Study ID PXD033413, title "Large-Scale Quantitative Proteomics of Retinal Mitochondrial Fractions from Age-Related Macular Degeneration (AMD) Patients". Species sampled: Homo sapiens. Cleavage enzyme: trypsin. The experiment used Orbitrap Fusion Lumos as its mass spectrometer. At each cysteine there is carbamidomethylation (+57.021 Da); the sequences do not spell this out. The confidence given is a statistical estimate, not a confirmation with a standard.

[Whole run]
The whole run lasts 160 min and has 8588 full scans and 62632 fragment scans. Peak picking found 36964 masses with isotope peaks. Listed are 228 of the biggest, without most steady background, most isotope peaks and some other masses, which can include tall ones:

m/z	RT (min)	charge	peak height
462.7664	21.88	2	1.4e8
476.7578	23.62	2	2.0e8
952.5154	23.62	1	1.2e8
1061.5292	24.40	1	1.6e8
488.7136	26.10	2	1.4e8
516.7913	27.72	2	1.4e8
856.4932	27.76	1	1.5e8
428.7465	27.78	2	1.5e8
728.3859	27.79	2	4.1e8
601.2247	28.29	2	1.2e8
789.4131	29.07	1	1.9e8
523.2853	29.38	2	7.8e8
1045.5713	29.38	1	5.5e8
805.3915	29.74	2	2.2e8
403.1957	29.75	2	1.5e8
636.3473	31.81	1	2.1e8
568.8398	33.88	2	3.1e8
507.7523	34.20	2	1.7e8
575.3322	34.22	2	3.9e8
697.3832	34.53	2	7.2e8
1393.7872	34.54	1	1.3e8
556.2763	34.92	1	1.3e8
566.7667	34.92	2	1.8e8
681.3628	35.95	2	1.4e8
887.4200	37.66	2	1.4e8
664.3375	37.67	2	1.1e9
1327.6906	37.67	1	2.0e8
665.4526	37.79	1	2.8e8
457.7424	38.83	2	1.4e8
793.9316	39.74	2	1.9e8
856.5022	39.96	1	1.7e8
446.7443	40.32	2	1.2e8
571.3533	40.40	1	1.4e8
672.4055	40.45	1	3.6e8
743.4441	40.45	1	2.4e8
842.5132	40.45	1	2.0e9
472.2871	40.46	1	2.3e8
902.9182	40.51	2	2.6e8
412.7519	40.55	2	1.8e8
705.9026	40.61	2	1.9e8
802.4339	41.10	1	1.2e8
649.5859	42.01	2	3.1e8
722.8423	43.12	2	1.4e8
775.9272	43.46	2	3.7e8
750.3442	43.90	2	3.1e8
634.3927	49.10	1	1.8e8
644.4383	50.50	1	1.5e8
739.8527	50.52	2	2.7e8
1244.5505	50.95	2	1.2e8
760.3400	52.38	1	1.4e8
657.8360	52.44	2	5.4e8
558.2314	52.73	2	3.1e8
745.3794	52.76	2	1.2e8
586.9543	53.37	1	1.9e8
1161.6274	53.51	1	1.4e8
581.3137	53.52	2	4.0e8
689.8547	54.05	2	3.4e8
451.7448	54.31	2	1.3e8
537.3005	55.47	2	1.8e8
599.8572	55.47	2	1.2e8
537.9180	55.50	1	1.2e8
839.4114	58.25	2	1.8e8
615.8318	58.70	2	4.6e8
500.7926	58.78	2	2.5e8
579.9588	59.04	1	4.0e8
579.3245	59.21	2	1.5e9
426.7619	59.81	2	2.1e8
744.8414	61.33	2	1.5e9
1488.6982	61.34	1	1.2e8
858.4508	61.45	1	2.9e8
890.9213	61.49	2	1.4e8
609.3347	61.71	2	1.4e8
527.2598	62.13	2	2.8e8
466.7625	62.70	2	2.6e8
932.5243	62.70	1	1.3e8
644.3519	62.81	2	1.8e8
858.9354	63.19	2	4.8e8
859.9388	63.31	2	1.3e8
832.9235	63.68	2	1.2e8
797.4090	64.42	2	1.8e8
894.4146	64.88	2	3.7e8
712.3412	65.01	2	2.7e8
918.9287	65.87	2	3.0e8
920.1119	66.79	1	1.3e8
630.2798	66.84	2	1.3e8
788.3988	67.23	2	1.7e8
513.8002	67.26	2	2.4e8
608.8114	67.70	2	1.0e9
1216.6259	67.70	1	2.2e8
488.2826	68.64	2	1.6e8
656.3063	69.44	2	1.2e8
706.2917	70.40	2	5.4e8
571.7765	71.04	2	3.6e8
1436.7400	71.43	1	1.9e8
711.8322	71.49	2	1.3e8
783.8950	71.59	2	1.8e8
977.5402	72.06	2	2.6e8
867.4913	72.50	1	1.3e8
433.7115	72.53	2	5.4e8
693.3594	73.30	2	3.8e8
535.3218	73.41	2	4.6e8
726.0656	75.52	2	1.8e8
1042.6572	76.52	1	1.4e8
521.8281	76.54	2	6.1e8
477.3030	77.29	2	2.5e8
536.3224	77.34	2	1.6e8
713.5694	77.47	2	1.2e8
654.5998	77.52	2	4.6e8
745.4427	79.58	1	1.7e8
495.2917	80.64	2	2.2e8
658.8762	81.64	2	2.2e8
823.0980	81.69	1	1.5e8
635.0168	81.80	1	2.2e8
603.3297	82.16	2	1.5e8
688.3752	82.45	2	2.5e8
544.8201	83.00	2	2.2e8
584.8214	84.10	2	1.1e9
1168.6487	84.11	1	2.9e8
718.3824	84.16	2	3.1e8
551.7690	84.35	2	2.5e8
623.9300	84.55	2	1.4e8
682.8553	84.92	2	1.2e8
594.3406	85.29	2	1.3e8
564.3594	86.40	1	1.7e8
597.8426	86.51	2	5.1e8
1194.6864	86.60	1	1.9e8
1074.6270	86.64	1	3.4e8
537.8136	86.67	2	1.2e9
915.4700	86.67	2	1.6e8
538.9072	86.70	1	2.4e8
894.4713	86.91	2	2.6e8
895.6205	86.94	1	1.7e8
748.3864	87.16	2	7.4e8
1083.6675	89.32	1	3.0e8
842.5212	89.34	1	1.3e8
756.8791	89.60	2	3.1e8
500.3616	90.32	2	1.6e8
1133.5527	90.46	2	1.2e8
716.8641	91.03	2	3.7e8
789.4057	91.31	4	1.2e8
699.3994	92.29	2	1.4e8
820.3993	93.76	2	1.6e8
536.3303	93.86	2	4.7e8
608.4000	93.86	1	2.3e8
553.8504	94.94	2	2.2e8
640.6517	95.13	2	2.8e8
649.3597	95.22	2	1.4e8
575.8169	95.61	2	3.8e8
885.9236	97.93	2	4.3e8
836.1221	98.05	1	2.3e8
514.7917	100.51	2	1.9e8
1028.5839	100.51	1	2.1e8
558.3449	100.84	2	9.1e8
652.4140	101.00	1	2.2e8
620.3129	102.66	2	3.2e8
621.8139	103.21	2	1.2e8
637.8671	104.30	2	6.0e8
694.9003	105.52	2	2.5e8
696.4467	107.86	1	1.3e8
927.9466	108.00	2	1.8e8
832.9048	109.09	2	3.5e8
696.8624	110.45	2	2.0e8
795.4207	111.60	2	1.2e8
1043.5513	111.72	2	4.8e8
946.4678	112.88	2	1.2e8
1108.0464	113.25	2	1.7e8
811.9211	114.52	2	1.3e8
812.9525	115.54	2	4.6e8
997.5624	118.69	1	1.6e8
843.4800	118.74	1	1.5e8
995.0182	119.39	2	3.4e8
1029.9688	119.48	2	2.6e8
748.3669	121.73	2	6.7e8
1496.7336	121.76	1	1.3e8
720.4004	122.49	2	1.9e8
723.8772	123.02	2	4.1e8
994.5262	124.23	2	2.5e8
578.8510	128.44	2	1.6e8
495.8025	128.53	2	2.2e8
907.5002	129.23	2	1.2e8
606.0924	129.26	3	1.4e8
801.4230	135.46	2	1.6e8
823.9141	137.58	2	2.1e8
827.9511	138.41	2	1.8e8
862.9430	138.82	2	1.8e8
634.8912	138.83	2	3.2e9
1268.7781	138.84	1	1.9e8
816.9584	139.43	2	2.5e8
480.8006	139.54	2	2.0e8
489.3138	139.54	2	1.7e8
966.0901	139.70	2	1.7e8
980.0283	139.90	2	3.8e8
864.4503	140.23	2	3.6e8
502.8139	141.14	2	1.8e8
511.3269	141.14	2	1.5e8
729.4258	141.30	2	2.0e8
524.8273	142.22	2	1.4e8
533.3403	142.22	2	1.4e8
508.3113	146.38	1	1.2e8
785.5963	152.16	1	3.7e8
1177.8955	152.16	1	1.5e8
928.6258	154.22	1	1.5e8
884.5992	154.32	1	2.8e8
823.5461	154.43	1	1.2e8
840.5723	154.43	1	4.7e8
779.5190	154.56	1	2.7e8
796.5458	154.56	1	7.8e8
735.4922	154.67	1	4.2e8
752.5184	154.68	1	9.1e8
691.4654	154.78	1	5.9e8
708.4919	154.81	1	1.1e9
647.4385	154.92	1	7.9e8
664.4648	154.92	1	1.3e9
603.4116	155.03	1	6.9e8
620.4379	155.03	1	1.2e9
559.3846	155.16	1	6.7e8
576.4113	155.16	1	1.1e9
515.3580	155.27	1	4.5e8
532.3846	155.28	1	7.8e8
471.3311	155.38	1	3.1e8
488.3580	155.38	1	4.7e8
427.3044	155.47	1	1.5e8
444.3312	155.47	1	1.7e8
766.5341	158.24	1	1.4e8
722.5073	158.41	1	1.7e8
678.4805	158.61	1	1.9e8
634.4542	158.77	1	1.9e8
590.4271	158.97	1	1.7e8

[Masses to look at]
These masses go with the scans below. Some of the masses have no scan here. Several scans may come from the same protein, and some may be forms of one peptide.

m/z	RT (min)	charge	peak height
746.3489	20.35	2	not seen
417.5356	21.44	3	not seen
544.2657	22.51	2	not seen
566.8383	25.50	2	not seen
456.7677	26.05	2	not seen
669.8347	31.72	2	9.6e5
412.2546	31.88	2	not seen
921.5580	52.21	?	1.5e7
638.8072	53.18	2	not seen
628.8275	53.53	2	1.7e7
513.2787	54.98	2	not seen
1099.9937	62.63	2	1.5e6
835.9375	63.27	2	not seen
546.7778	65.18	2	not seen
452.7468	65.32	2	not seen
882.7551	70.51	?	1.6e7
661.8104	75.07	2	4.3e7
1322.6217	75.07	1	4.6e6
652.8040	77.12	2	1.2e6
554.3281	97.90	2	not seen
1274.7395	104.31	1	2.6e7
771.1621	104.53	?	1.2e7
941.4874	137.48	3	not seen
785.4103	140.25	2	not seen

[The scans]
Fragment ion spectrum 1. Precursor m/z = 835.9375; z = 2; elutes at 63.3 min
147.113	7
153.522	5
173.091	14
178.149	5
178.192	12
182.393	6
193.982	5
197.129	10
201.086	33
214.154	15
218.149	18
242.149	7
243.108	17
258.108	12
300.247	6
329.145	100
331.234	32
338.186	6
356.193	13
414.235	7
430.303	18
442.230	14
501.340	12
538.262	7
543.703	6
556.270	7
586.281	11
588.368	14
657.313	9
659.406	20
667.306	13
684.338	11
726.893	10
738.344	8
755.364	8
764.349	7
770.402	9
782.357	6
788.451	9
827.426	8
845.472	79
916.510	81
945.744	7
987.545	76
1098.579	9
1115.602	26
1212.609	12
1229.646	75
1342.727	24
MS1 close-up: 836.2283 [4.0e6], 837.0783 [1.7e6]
Marked peaks:
147.113 y1 +K
218.149 y2 +A
331.234 y3 +L
430.303 y4 +V
501.340 y5 +A
588.368 y6 +S
659.406 y7 +A
788.451 y8 +E
845.472 y9 +G
916.510 y10 +A
987.545 y11 +A
1115.602 y12 +Q
1229.646 y13 +N
1342.727 y14 +I
201.086 b2 +AE
329.145 b3 +Q
442.230 b4 +I
556.270 b5 +N
684.338 b6 +Q
755.364 b7 +A
414.235 y9-H2O^2
1098.579 y12-NH3
1212.609 y13-NH3
726.893 y15-H2O^2
538.262 b5-H2O
667.306 b6-NH3
738.344 b7-NH3
173.091 a2
827.426 parent-NH3^2
214.154 internal QI-CO
242.149 internal QI
243.108 internal NQ
258.108 internal EQ
356.193 internal QIN
Peptide: AEQINQAAGEASAVLAK
Estimated probability: 99%
Source protein: Stomatin-like protein 2, mitochondrial (STOML2, Q9UJZ1)

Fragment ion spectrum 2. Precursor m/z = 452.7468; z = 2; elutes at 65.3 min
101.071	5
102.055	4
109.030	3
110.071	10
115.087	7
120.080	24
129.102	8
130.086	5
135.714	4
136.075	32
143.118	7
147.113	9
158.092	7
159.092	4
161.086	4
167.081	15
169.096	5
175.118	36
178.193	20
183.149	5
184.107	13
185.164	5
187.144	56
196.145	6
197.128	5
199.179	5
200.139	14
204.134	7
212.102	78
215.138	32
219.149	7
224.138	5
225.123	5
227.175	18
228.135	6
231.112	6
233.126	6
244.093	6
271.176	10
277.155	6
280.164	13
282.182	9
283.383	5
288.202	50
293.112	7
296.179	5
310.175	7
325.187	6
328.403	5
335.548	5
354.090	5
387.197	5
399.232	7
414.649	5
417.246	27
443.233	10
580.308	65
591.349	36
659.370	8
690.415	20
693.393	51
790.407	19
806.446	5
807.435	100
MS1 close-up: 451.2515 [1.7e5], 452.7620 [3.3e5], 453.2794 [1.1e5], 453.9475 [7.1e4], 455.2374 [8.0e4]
Marked peaks:
175.118 y1 +R
288.202 y2 +L
417.246 y3 +E
580.308 y4 +Y
693.393 y5 +I
807.435 y6 +N
212.102 b2 +PN
325.187 b3 +I
158.092 y1-NH3
271.176 y2-NH3
399.232 y3-H2O
790.407 y6-NH3
184.107 a2
200.139 internal NI-CO
228.135 internal NI
277.155 internal IY
293.112 internal YE
102.055 E immonium
136.075 Y immonium
Peptide: PNIYELR
Estimated probability: 99%
Source protein: Protein NipSnap homolog 1 (NIPSNAP1, Q9BPW8) (or a close relative)

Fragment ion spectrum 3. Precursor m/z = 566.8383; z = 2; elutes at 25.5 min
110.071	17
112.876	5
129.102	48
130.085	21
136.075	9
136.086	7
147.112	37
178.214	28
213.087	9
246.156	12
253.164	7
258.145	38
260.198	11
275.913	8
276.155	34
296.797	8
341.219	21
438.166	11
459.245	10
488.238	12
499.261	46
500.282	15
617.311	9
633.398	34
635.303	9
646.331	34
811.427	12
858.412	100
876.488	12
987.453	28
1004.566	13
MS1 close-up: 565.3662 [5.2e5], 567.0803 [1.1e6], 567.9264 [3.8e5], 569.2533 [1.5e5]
Marked peaks:
147.112 y1 +K
260.198 y2 +L
633.398 y5 +PYL
876.488 y7 +QD
1004.566 y8 +K
500.282 b4
129.102 y1-H2O
130.085 y1-NH3
136.075 Y immonium
Peptide: KKQDPYLLK
Estimated probability: 99%
Source protein: Transducin beta-like protein 2 (TBL2, Q9Y4P3)
Probable second peptide in the scan: LRNDFPDEK (2+), giving y2 276.155, y4 488.238, b4 499.261, y5 635.303, b5 646.331, b7 858.412, b8 987.453

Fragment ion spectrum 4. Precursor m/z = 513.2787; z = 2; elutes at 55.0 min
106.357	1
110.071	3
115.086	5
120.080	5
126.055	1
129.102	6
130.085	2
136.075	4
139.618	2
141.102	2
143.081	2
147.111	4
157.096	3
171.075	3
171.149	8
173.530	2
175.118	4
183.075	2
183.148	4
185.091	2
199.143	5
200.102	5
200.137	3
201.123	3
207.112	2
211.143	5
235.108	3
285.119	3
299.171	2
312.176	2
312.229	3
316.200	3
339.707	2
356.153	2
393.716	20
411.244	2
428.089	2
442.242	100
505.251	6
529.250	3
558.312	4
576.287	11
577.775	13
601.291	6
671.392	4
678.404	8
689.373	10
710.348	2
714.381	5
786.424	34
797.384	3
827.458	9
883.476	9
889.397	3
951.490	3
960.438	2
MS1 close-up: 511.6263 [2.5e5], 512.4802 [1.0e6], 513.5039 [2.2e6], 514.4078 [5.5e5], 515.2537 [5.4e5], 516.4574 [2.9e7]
Marked peaks:
175.118 y1 +R
505.251 y4 +GWS
576.287 y5 +A
689.373 y6 +L
786.424 y7 +P
393.716 y7^2
883.476 y8 +P
442.242 y8^2
143.081 b2 +AA
115.086 a2
183.148 internal PL-CO
211.143 internal PL
Peptide: AAPPLAGWSR
Estimated probability: 99%
Source protein: Rhodopsin (RHO, P08100)

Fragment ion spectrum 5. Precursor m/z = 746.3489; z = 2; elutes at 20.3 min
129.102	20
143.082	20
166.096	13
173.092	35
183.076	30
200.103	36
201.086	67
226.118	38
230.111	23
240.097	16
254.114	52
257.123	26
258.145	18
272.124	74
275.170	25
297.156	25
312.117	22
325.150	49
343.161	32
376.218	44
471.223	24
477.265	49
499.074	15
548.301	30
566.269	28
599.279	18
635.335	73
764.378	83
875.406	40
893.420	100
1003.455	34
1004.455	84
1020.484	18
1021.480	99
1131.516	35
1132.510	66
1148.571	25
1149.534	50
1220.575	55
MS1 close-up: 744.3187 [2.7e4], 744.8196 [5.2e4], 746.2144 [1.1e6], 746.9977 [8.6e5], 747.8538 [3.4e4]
Marked peaks:
275.170 y2 +QK
376.218 y3 +T
477.265 y4 +T
548.301 y5 +A
635.335 y6 +S
764.378 y7 +E
893.420 y8 +Q[Deamidated]
1021.480 y9 +Q
1149.534 y10 +Q
1220.575 y11 +A
201.086 b2 +EA
272.124 b3 +A
343.161 b4 +A
471.223 b5 +Q
599.279 b6 +Q
129.102 y1-H2O
258.145 y2-NH3
875.406 y8-H2O
1003.455 y9-H2O
1004.455 y9-NH3
1131.516 y10-H2O
1132.510 y10-NH3
566.269 y10-H2O^2
183.076 b2-H2O
254.114 b3-H2O
325.150 b4-H2O
173.092 a2
143.082 internal AA
200.103 internal AQ
230.111 internal TQ
257.123 internal QQ
Peptide: EAAAQQQ[Deamidated]ESATTQK
Estimated probability: 98%
Source protein: Rhodopsin (RHO, P08100)

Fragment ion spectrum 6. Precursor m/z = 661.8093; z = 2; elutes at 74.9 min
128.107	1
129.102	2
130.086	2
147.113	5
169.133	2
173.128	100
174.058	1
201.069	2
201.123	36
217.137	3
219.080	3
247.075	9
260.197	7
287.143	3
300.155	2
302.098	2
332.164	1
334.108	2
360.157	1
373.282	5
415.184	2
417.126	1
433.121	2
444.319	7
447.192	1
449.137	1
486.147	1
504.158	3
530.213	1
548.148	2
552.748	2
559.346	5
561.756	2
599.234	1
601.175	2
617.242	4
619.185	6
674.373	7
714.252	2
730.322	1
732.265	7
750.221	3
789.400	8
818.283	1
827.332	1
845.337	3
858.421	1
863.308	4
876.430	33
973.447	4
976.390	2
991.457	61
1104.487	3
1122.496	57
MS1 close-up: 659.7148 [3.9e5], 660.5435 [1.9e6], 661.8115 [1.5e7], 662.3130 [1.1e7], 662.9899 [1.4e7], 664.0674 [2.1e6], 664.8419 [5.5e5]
Marked peaks:
147.113 y1 +K
260.197 y2 +L
373.282 y3 +L
444.319 y4 +A
559.346 y5 +D
674.373 y6 +D
789.400 y7 +D
876.430 y8 +S
991.457 y9 +D
1122.496 y10 +M
561.756 y10^2
201.123 b2 +SL
332.164 b3 +M
447.192 b4 +D
129.102 y1-H2O
130.086 y1-NH3
858.421 y8-H2O
973.447 y9-H2O
1104.487 y10-H2O
552.748 y10-H2O^2
173.128 a2
219.080 internal MD-CO
247.075 internal MD
300.155 internal DAL
302.098 internal DDA
334.108 internal MDS
360.157 internal LMD
415.184 internal DDAL
417.126 internal DDDA
433.121 internal DSDD
449.137 internal MDSD
Peptide: SLMDSDDDALLK
Estimated probability: 99%
Source protein: Short-chain dehydrogenase/reductase 3 (DHRS3, O75911)

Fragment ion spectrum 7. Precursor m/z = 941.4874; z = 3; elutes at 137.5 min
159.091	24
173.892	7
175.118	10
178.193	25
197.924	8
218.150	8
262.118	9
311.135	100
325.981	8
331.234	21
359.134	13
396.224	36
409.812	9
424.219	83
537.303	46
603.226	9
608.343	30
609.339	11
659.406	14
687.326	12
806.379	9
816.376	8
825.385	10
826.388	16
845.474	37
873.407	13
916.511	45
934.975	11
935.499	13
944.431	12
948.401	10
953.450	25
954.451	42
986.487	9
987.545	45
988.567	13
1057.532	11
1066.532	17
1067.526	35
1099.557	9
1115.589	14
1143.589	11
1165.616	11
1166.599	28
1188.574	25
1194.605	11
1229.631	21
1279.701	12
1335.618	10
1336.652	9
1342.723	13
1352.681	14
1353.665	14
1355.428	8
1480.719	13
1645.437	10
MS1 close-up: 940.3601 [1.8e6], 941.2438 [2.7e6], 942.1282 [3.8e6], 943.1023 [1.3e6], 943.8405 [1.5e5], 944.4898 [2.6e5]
Against scan 1, the neutral mass is about 1151.58 Da heavier. Shared peaks include scan 1's y3, y7, y9, y10, y11, y12, y13 and y14. Moved by the same mass: that scan's b2 to 1352.681 (b13 here), b3 to 1480.719 (b14 here).
Marked peaks:
218.150 y2 +AK
331.234 y3 +L
659.406 y7
845.474 y9 +GE
916.511 y10 +A
987.545 y11 +A
1115.589 y12 +Q
1229.631 y13 +N
1342.723 y14 +I
1143.589 y23^2
311.135 b3 +[Gln->pyro-Glu]-QAQ
424.219 b4 +I
537.303 b5 +L
608.343 b6 +A
1352.681 b13
1480.719 b14 +Q
1099.557 y22-NH3^2
1335.618 b13-NH3
1188.574 b24-NH3^2
396.224 a4
935.499 parent-H2O^3
Peptide: [Gln->pyro-Glu]-QAQILASEAEKAEQINQAAGEASAVLAK
Estimated probability: 98%
Source protein: Stomatin-like protein 2, mitochondrial (STOML2, Q9UJZ1)
Probable second peptide in the scan: DGWQDIVIGAPQYFDR (2+), giving y1 175.118, b3 359.134, y6 825.385, y8 953.450, y9 1066.532

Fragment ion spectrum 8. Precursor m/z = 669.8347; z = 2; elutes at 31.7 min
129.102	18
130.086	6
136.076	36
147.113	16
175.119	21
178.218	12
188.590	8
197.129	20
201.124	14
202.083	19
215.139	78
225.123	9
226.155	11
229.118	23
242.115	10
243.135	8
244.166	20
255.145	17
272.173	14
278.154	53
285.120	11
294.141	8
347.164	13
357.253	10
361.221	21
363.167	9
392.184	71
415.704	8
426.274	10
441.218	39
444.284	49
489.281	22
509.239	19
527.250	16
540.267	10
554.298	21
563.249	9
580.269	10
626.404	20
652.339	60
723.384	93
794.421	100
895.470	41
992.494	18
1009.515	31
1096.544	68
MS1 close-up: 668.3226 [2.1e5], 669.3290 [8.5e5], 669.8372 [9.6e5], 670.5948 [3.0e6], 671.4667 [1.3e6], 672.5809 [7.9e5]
Marked peaks:
175.119 y1 +R
361.221 y3 +SV
489.281 y4 +Q
652.339 y5 +Y
723.384 y6 +A
794.421 y7 +A
895.470 y8 +T
1009.515 y9 +N
1096.544 y10 +S
243.135 b2 +EL
992.494 y9-NH3
540.267 y10-NH3^2
225.123 b2-H2O
527.250 b5-H2O
215.139 a2
201.124 internal LS
202.083 internal SN
363.167 internal AYQ
136.076 Y immonium
Peptide: ELSNTAAYQSVR
Estimated probability: 99%
Source protein: Sialate O-acetylesterase (SIAE, Q9HAT2)

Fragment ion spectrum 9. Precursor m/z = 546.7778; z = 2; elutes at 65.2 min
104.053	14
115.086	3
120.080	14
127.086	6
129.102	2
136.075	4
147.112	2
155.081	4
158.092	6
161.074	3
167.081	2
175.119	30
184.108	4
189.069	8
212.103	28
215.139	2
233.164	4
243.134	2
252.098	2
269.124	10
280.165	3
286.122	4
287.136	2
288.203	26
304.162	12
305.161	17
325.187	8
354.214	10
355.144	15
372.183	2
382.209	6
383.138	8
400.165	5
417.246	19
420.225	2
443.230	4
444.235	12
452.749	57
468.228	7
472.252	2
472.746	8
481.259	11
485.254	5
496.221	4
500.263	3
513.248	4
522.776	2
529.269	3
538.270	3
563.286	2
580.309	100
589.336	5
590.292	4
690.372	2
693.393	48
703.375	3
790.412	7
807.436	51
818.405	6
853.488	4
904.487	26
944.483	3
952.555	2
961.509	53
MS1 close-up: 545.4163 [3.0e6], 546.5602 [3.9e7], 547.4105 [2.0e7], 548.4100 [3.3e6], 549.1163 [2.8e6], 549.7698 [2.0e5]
Against scan 2, this peptide measures about 188.06 Da heavier. The peaks in common include scan 2's y1, y2, y3, y4, y5 and y6. Moved by the same mass: that scan's b2 to 400.165 (b4 here), b3 to 513.248 (b5 here).
Marked peaks:
175.119 y1 +R
288.203 y2 +L
417.246 y3 +E
580.309 y4 +Y
693.393 y5 +I
807.436 y6 +N
904.487 y7 +P
452.749 y7^2
961.509 y8 +G
481.259 y8^2
189.069 b2 +MG
286.122 b3 +P
400.165 b4 +N
513.248 b5 +I
158.092 y1-NH3
563.286 y4-NH3
790.412 y6-NH3
444.235 y7-NH3^2
944.483 y8-NH3
472.252 y8-H2O^2
472.746 y8-NH3^2
383.138 b4-NH3
496.221 b5-NH3
161.074 a2
485.254 a5
538.270 parent-NH3^2
127.086 internal GP-CO
155.081 internal GP
184.108 internal PN-CO
212.103 internal PN
215.139 internal EL-CO
243.134 internal EL
269.124 internal GPN
325.187 internal PNI
382.209 internal GPNI
104.053 M immonium
136.075 Y immonium
Peptide: MGPNIYELR
Estimated probability: 99%
Source protein: Protein NipSnap homolog 1 (NIPSNAP1, Q9BPW8)

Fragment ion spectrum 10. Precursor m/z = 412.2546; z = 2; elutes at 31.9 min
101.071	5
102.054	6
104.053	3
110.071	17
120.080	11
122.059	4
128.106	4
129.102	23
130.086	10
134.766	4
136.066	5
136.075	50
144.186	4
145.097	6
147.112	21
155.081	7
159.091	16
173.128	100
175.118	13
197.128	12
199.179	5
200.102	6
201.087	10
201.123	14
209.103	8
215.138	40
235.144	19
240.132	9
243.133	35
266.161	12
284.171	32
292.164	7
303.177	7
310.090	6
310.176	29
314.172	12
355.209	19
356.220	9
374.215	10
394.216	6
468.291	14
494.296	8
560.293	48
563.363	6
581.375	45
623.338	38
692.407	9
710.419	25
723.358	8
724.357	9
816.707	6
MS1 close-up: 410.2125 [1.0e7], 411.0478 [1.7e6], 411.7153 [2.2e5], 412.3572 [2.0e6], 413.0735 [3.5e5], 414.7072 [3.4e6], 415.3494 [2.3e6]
Marked peaks:
147.112 y1 +K
284.171 y2 +H
355.209 y3 +A
468.291 y4 +L
581.375 y5 +L
710.419 y6 +E
243.133 b2 +IE
356.220 b3 +L
129.102 y1-H2O
130.086 y1-NH3
266.161 y2-H2O
692.407 y6-H2O
215.138 a2
102.054 E immonium
110.071 H immonium
Peptide: IELLAHK
Estimated probability: 99%
Source protein: Sialate O-acetylesterase (SIAE, Q9HAT2)

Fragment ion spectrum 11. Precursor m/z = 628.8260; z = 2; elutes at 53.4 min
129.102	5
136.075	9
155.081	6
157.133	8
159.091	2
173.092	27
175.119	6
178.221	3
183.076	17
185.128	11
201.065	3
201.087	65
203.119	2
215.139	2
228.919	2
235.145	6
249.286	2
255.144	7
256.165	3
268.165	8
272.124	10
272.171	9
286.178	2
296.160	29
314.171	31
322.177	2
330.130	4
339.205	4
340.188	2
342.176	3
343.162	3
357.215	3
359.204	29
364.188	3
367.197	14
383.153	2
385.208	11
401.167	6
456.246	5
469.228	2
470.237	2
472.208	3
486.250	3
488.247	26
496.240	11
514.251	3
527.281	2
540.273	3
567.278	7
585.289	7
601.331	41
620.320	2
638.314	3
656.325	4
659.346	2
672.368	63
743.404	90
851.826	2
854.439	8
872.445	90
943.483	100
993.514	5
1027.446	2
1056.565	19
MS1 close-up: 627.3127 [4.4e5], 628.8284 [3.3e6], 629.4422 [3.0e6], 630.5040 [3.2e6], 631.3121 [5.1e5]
Marked peaks:
175.119 y1 +R
272.171 y2 +P
359.204 y3 +S
488.247 y4 +E
601.331 y5 +L
672.368 y6 +A
743.404 y7 +A
872.445 y8 +E
943.483 y9 +A
1056.565 y10 +L
201.087 b2 +EA
314.171 b3 +L
385.208 b4 +A
514.251 b5 +E
585.289 b6 +A
656.325 b7 +A
255.144 y2-NH3
342.176 y3-NH3
470.237 y4-H2O
854.439 y8-H2O
183.076 b2-H2O
296.160 b3-H2O
367.197 b4-H2O
496.240 b5-H2O
567.278 b6-H2O
638.314 b7-H2O
173.092 a2
286.178 a3
357.215 a4
620.320 parent-NH3^2
157.133 internal AL-CO
185.128 internal AL
256.165 internal ALA
272.124 internal AEA
343.162 internal AEAA
Peptide: EALAEAALESPR
Estimated probability: 99%
Source protein: Na(+)/H(+) exchange regulatory cofactor NHE-RF1 (NHERF1, O14745)

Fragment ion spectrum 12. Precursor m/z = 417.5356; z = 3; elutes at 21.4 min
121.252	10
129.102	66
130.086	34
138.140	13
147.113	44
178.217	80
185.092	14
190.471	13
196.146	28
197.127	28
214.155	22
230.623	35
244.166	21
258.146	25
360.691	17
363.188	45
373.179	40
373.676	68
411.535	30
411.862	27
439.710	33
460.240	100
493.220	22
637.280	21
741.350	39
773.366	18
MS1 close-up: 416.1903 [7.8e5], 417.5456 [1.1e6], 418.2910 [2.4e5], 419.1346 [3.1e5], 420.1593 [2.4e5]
Marked peaks:
147.113 y1 +K
363.188 y3 +SE
460.240 y4 +P
230.623 y4^2
741.350 y7 +SGH
439.710 y8^2 +H
129.102 y1-H2O
130.086 y1-NH3
258.146 y2-H2O
493.220 b4-NH3
637.280 b6-NH3
214.155 a2
411.535 parent-H2O^3
411.862 parent-NH3^3
185.092 internal PS
Peptide: QLMHSGHPSEK
Estimated probability: 99%
Source protein: Spectrin beta chain, non-erythrocytic 1 (SPTBN1, Q01082)

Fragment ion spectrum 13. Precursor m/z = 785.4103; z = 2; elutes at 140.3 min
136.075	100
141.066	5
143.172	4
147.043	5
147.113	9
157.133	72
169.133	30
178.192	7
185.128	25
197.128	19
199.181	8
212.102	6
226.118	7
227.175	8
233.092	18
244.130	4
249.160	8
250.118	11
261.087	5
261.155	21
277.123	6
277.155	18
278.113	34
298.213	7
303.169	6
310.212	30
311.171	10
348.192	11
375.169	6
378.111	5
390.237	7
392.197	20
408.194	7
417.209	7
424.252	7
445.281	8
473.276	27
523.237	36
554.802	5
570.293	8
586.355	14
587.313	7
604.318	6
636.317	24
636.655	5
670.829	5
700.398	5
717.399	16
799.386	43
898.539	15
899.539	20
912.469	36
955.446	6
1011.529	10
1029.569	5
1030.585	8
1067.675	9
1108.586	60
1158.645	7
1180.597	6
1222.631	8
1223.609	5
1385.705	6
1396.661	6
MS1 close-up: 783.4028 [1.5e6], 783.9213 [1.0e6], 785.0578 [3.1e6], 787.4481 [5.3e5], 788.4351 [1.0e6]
Marked peaks:
147.113 y1 +K
261.155 y2 +N
392.197 y3 +M
523.237 y4 +M
636.317 y5 +I
799.386 y6 +Y
912.469 y7 +I
1011.529 y8 +V
1108.586 y9 +P
554.802 y9^2
1222.631 y10 +N
1385.705 y11 +Y
185.128 b2 +AI
348.192 b3 +Y
244.130 y2-NH3
375.169 y3-NH3
1029.569 b9-H2O
157.133 a2
169.133 internal PV-CO
197.128 internal PV
212.102 internal NP
249.160 internal IY-CO
250.118 internal YN-CO
277.155 internal IY
278.113 internal YN
310.212 internal PVI
311.171 internal NPV
390.237 internal IYI
408.194 internal YIM
473.276 internal PVIY
717.399 internal PVIYIM
136.075 Y immonium
Peptide: AIYNPVIYIMMNK
Estimated probability: 99%
Source protein: Rhodopsin (RHO, P08100)

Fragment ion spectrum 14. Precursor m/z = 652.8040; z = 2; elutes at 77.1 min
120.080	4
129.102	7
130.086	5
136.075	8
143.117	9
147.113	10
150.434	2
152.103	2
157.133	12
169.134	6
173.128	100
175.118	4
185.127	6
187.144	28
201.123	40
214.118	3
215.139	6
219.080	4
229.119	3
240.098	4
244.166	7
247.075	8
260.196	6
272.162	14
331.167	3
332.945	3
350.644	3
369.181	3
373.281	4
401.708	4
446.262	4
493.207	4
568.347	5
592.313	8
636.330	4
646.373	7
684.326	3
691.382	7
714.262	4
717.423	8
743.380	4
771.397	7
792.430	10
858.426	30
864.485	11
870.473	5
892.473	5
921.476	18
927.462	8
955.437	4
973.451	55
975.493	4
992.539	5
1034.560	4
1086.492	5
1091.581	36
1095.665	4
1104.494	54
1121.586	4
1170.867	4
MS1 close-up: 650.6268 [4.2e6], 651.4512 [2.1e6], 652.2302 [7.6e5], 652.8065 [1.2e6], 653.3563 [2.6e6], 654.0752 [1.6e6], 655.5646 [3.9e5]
Marked peaks:
147.113 y1 +K
260.196 y2 +L
373.281 y3 +L
771.397 y7
858.426 y8 +S
973.451 y9 +D
1104.494 y10 +M
201.123 b2 +SL
129.102 y1-H2O
130.086 y1-NH3
955.437 y9-H2O
1086.492 y10-H2O
173.128 a2
157.133 internal AL-CO
185.127 internal AL
219.080 internal MD-CO
247.075 internal MD
Peptide: SLMDSD[Dehydrated]DDALLK
Estimated probability: 30%
Other contenders: SLMDSDD[Dehydrated]DALLK (prob. 30%); SLMDSDDD[Dehydrated]ALLK (prob. 30%)
The fragments leave the site open.
Source protein: Short-chain dehydrogenase/reductase 3 (DHRS3, O75911)

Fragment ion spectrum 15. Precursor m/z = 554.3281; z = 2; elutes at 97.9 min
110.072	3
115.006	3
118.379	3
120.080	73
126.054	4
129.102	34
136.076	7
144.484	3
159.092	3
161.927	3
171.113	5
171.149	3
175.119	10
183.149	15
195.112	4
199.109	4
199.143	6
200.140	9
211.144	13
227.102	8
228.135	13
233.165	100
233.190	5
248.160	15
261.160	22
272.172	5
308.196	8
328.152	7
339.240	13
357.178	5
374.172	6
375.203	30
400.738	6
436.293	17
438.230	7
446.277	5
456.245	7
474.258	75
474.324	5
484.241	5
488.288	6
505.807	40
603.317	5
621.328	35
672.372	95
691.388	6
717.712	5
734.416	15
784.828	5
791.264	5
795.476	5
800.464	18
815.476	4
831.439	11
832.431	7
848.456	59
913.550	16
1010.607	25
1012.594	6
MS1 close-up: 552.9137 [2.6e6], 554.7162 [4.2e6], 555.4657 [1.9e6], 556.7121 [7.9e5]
Marked peaks:
175.119 y1 +R
446.277 y4 +TVA
672.372 y6 +PE
800.464 y7 +K
400.738 y7^2
913.550 y8 +L
1010.607 y9 +P
505.807 y9^2
195.112 b2 +PP
308.196 b3 +L
436.293 b4 +K
328.152 internal PET
339.240 internal PLK
456.245 internal KPET
Peptide: PPLKPETVAR
Estimated probability: 99%
Source protein: Short-chain dehydrogenase/reductase 3 (DHRS3, O75911)

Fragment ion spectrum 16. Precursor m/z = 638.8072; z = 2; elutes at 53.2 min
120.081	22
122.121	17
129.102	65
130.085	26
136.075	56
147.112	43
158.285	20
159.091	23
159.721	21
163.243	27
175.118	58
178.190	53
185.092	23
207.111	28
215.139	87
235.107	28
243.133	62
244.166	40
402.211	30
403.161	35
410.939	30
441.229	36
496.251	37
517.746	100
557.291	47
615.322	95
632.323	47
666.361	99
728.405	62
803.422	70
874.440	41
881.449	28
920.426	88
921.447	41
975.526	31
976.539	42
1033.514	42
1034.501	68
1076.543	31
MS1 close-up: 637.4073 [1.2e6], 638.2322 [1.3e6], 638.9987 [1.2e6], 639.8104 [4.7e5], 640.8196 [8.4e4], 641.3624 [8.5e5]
Marked peaks:
175.118 y1 +R
496.251 y4 +GYT
666.361 y6 +GI
803.422 y7 +H
402.211 y7^2
874.440 y8 +A
1034.501 y9 +C
517.746 y9^2
243.133 b2 +IE
403.161 b3 +C
215.139 a2
136.075 Y immonium
Peptide: IECAHGIGYTR
Estimated probability: 99%
Source protein: NADH dehydrogenase [ubiquinone] iron-sulfur protein 5 (NDUFS5, O43920)

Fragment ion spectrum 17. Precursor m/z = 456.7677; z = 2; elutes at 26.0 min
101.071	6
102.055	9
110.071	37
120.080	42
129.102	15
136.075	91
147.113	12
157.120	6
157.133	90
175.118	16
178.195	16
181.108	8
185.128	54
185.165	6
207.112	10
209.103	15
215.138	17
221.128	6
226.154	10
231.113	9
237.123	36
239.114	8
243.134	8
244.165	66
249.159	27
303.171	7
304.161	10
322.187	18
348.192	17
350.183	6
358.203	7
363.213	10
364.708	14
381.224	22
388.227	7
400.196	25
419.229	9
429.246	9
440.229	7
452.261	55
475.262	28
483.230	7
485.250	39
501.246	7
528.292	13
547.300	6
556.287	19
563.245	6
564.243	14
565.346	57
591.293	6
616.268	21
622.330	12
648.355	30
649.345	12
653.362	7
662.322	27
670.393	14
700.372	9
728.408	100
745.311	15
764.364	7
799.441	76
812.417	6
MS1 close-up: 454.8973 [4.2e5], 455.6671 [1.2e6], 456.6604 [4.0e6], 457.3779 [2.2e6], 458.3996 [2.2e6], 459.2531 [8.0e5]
Marked peaks:
147.113 y1 +K
244.165 y2 +P
381.224 y3 +H
452.261 y4 +A
565.346 y5 +I
728.408 y6 +Y
364.708 y6^2
799.441 y7 +A
185.128 b2 +LA
348.192 b3 +Y
129.102 y1-H2O
226.154 y2-H2O
363.213 y3-H2O
157.133 a2
181.108 internal AH-CO
209.103 internal AH
322.187 internal IAH
419.229 internal AYIA
485.250 internal YIAH
110.071 H immonium
136.075 Y immonium
Peptide: LAYIAHPK
Estimated probability: 99%
Source protein: Large ribosomal subunit protein eL29 (RPL29, P47914)

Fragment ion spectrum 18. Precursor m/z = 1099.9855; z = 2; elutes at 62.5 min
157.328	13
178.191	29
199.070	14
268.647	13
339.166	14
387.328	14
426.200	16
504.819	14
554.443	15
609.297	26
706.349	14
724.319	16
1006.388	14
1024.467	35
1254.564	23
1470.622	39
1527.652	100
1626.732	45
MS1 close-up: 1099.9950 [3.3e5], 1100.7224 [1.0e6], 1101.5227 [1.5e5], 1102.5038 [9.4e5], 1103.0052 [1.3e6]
Marked peaks:
609.297 y5
724.319 y6 +D
1024.467 y9 +SNV
1254.564 y11 +TE
1470.622 y13 +SE
1527.652 y14 +G
1626.732 y15 +V
339.166 b3-H2O
426.200 b4-H2O
Peptide: ELNSEVGSETESNVDSEFAR
Estimated probability: 90%
Source protein: Dystrobrevin alpha (DTNA, Q9Y4J8)

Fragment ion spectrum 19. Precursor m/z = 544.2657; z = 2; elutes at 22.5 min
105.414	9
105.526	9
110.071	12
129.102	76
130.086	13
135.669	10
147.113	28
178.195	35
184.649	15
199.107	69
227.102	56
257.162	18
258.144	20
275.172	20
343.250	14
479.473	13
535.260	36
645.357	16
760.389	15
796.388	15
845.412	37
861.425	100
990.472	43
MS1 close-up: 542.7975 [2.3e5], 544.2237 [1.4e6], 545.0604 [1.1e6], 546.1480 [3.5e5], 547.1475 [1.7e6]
Marked peaks:
147.113 y1 +K
275.172 y2 +Q
645.357 y5 +EQL
760.389 y6 +D
861.425 y7 +T
990.472 y8 +E
227.102 b2 +PE
129.102 y1-H2O
130.086 y1-NH3
257.162 y2-H2O
258.144 y2-NH3
199.107 a2
535.260 parent-H2O^2
Peptide: PETDEQLQK
Estimated probability: 99%
Source protein: Na(+)/H(+) exchange regulatory cofactor NHE-RF1 (NHERF1, O14745)

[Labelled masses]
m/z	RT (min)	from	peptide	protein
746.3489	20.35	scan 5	EAAAQQQ[Deamidated]ESATTQK	RHO
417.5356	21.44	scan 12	QLMHSGHPSEK	SPTBN1
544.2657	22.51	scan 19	PETDEQLQK	NHERF1
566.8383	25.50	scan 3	KKQDPYLLK	TBL2
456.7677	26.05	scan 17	LAYIAHPK	RPL29
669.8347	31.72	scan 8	ELSNTAAYQSVR	SIAE
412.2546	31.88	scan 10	IELLAHK	SIAE
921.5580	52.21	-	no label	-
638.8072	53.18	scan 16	IECAHGIGYTR	NDUFS5
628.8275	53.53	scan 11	EALAEAALESPR	NHERF1
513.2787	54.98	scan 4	AAPPLAGWSR	RHO
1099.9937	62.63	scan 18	ELNSEVGSETESNVDSEFAR	DTNA
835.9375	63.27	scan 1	AEQINQAAGEASAVLAK	STOML2
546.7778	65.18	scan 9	MGPNIYELR	NIPSNAP1
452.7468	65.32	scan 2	PNIYELR	NIPSNAP1 (or a close relative)
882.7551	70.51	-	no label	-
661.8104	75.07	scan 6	SLMDSDDDALLK	DHRS3
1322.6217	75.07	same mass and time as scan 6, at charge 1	SLMDSDDDALLK	DHRS3
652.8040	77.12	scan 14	SLMDSD[Dehydrated]DDALLK (site uncertain)	DHRS3
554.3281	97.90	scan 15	PPLKPETVAR	DHRS3
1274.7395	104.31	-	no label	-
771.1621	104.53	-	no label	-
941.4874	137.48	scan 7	[Gln->pyro-Glu]-QAQILASEAEKAEQINQAAGEASAVLAK	STOML2
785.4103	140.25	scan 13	AIYNPVIYIMMNK	RHO

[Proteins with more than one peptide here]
- Scans 1 and 7: 2 peptides of Stomatin-like protein 2, mitochondrial (STOML2, Q9UJZ1). These scans cover residues 223-250 of its 356 residues.
- Scans 2 and 9: 2 peptides of Protein NipSnap homolog 1 (NIPSNAP1, Q9BPW8). These scans cover residues 180-188 of its 284 residues. 1 of the peptides could also come from a close relative.
- Scans 4, 5 and 13: 3 peptides of Rhodopsin (RHO, P08100). These scans cover residues 168-177, 232-245 and 299-311 of its 348 residues.
- Scans 6, 14 and 15: 2 peptides of Short-chain dehydrogenase/reductase 3 (DHRS3, O75911). These scans cover residues 131-142 and 239-248 of its 302 residues.
- Scans 8 and 10: 2 peptides of Sialate O-acetylesterase (SIAE, Q9HAT2). These scans cover residues 142-153 and 412-418 of its 523 residues.
- Scans 11 and 19: 2 peptides of Na(+)/H(+) exchange regulatory cofactor NHE-RF1 (NHERF1, O14745). These scans cover residues 93-101 and 271-282 of its 358 residues.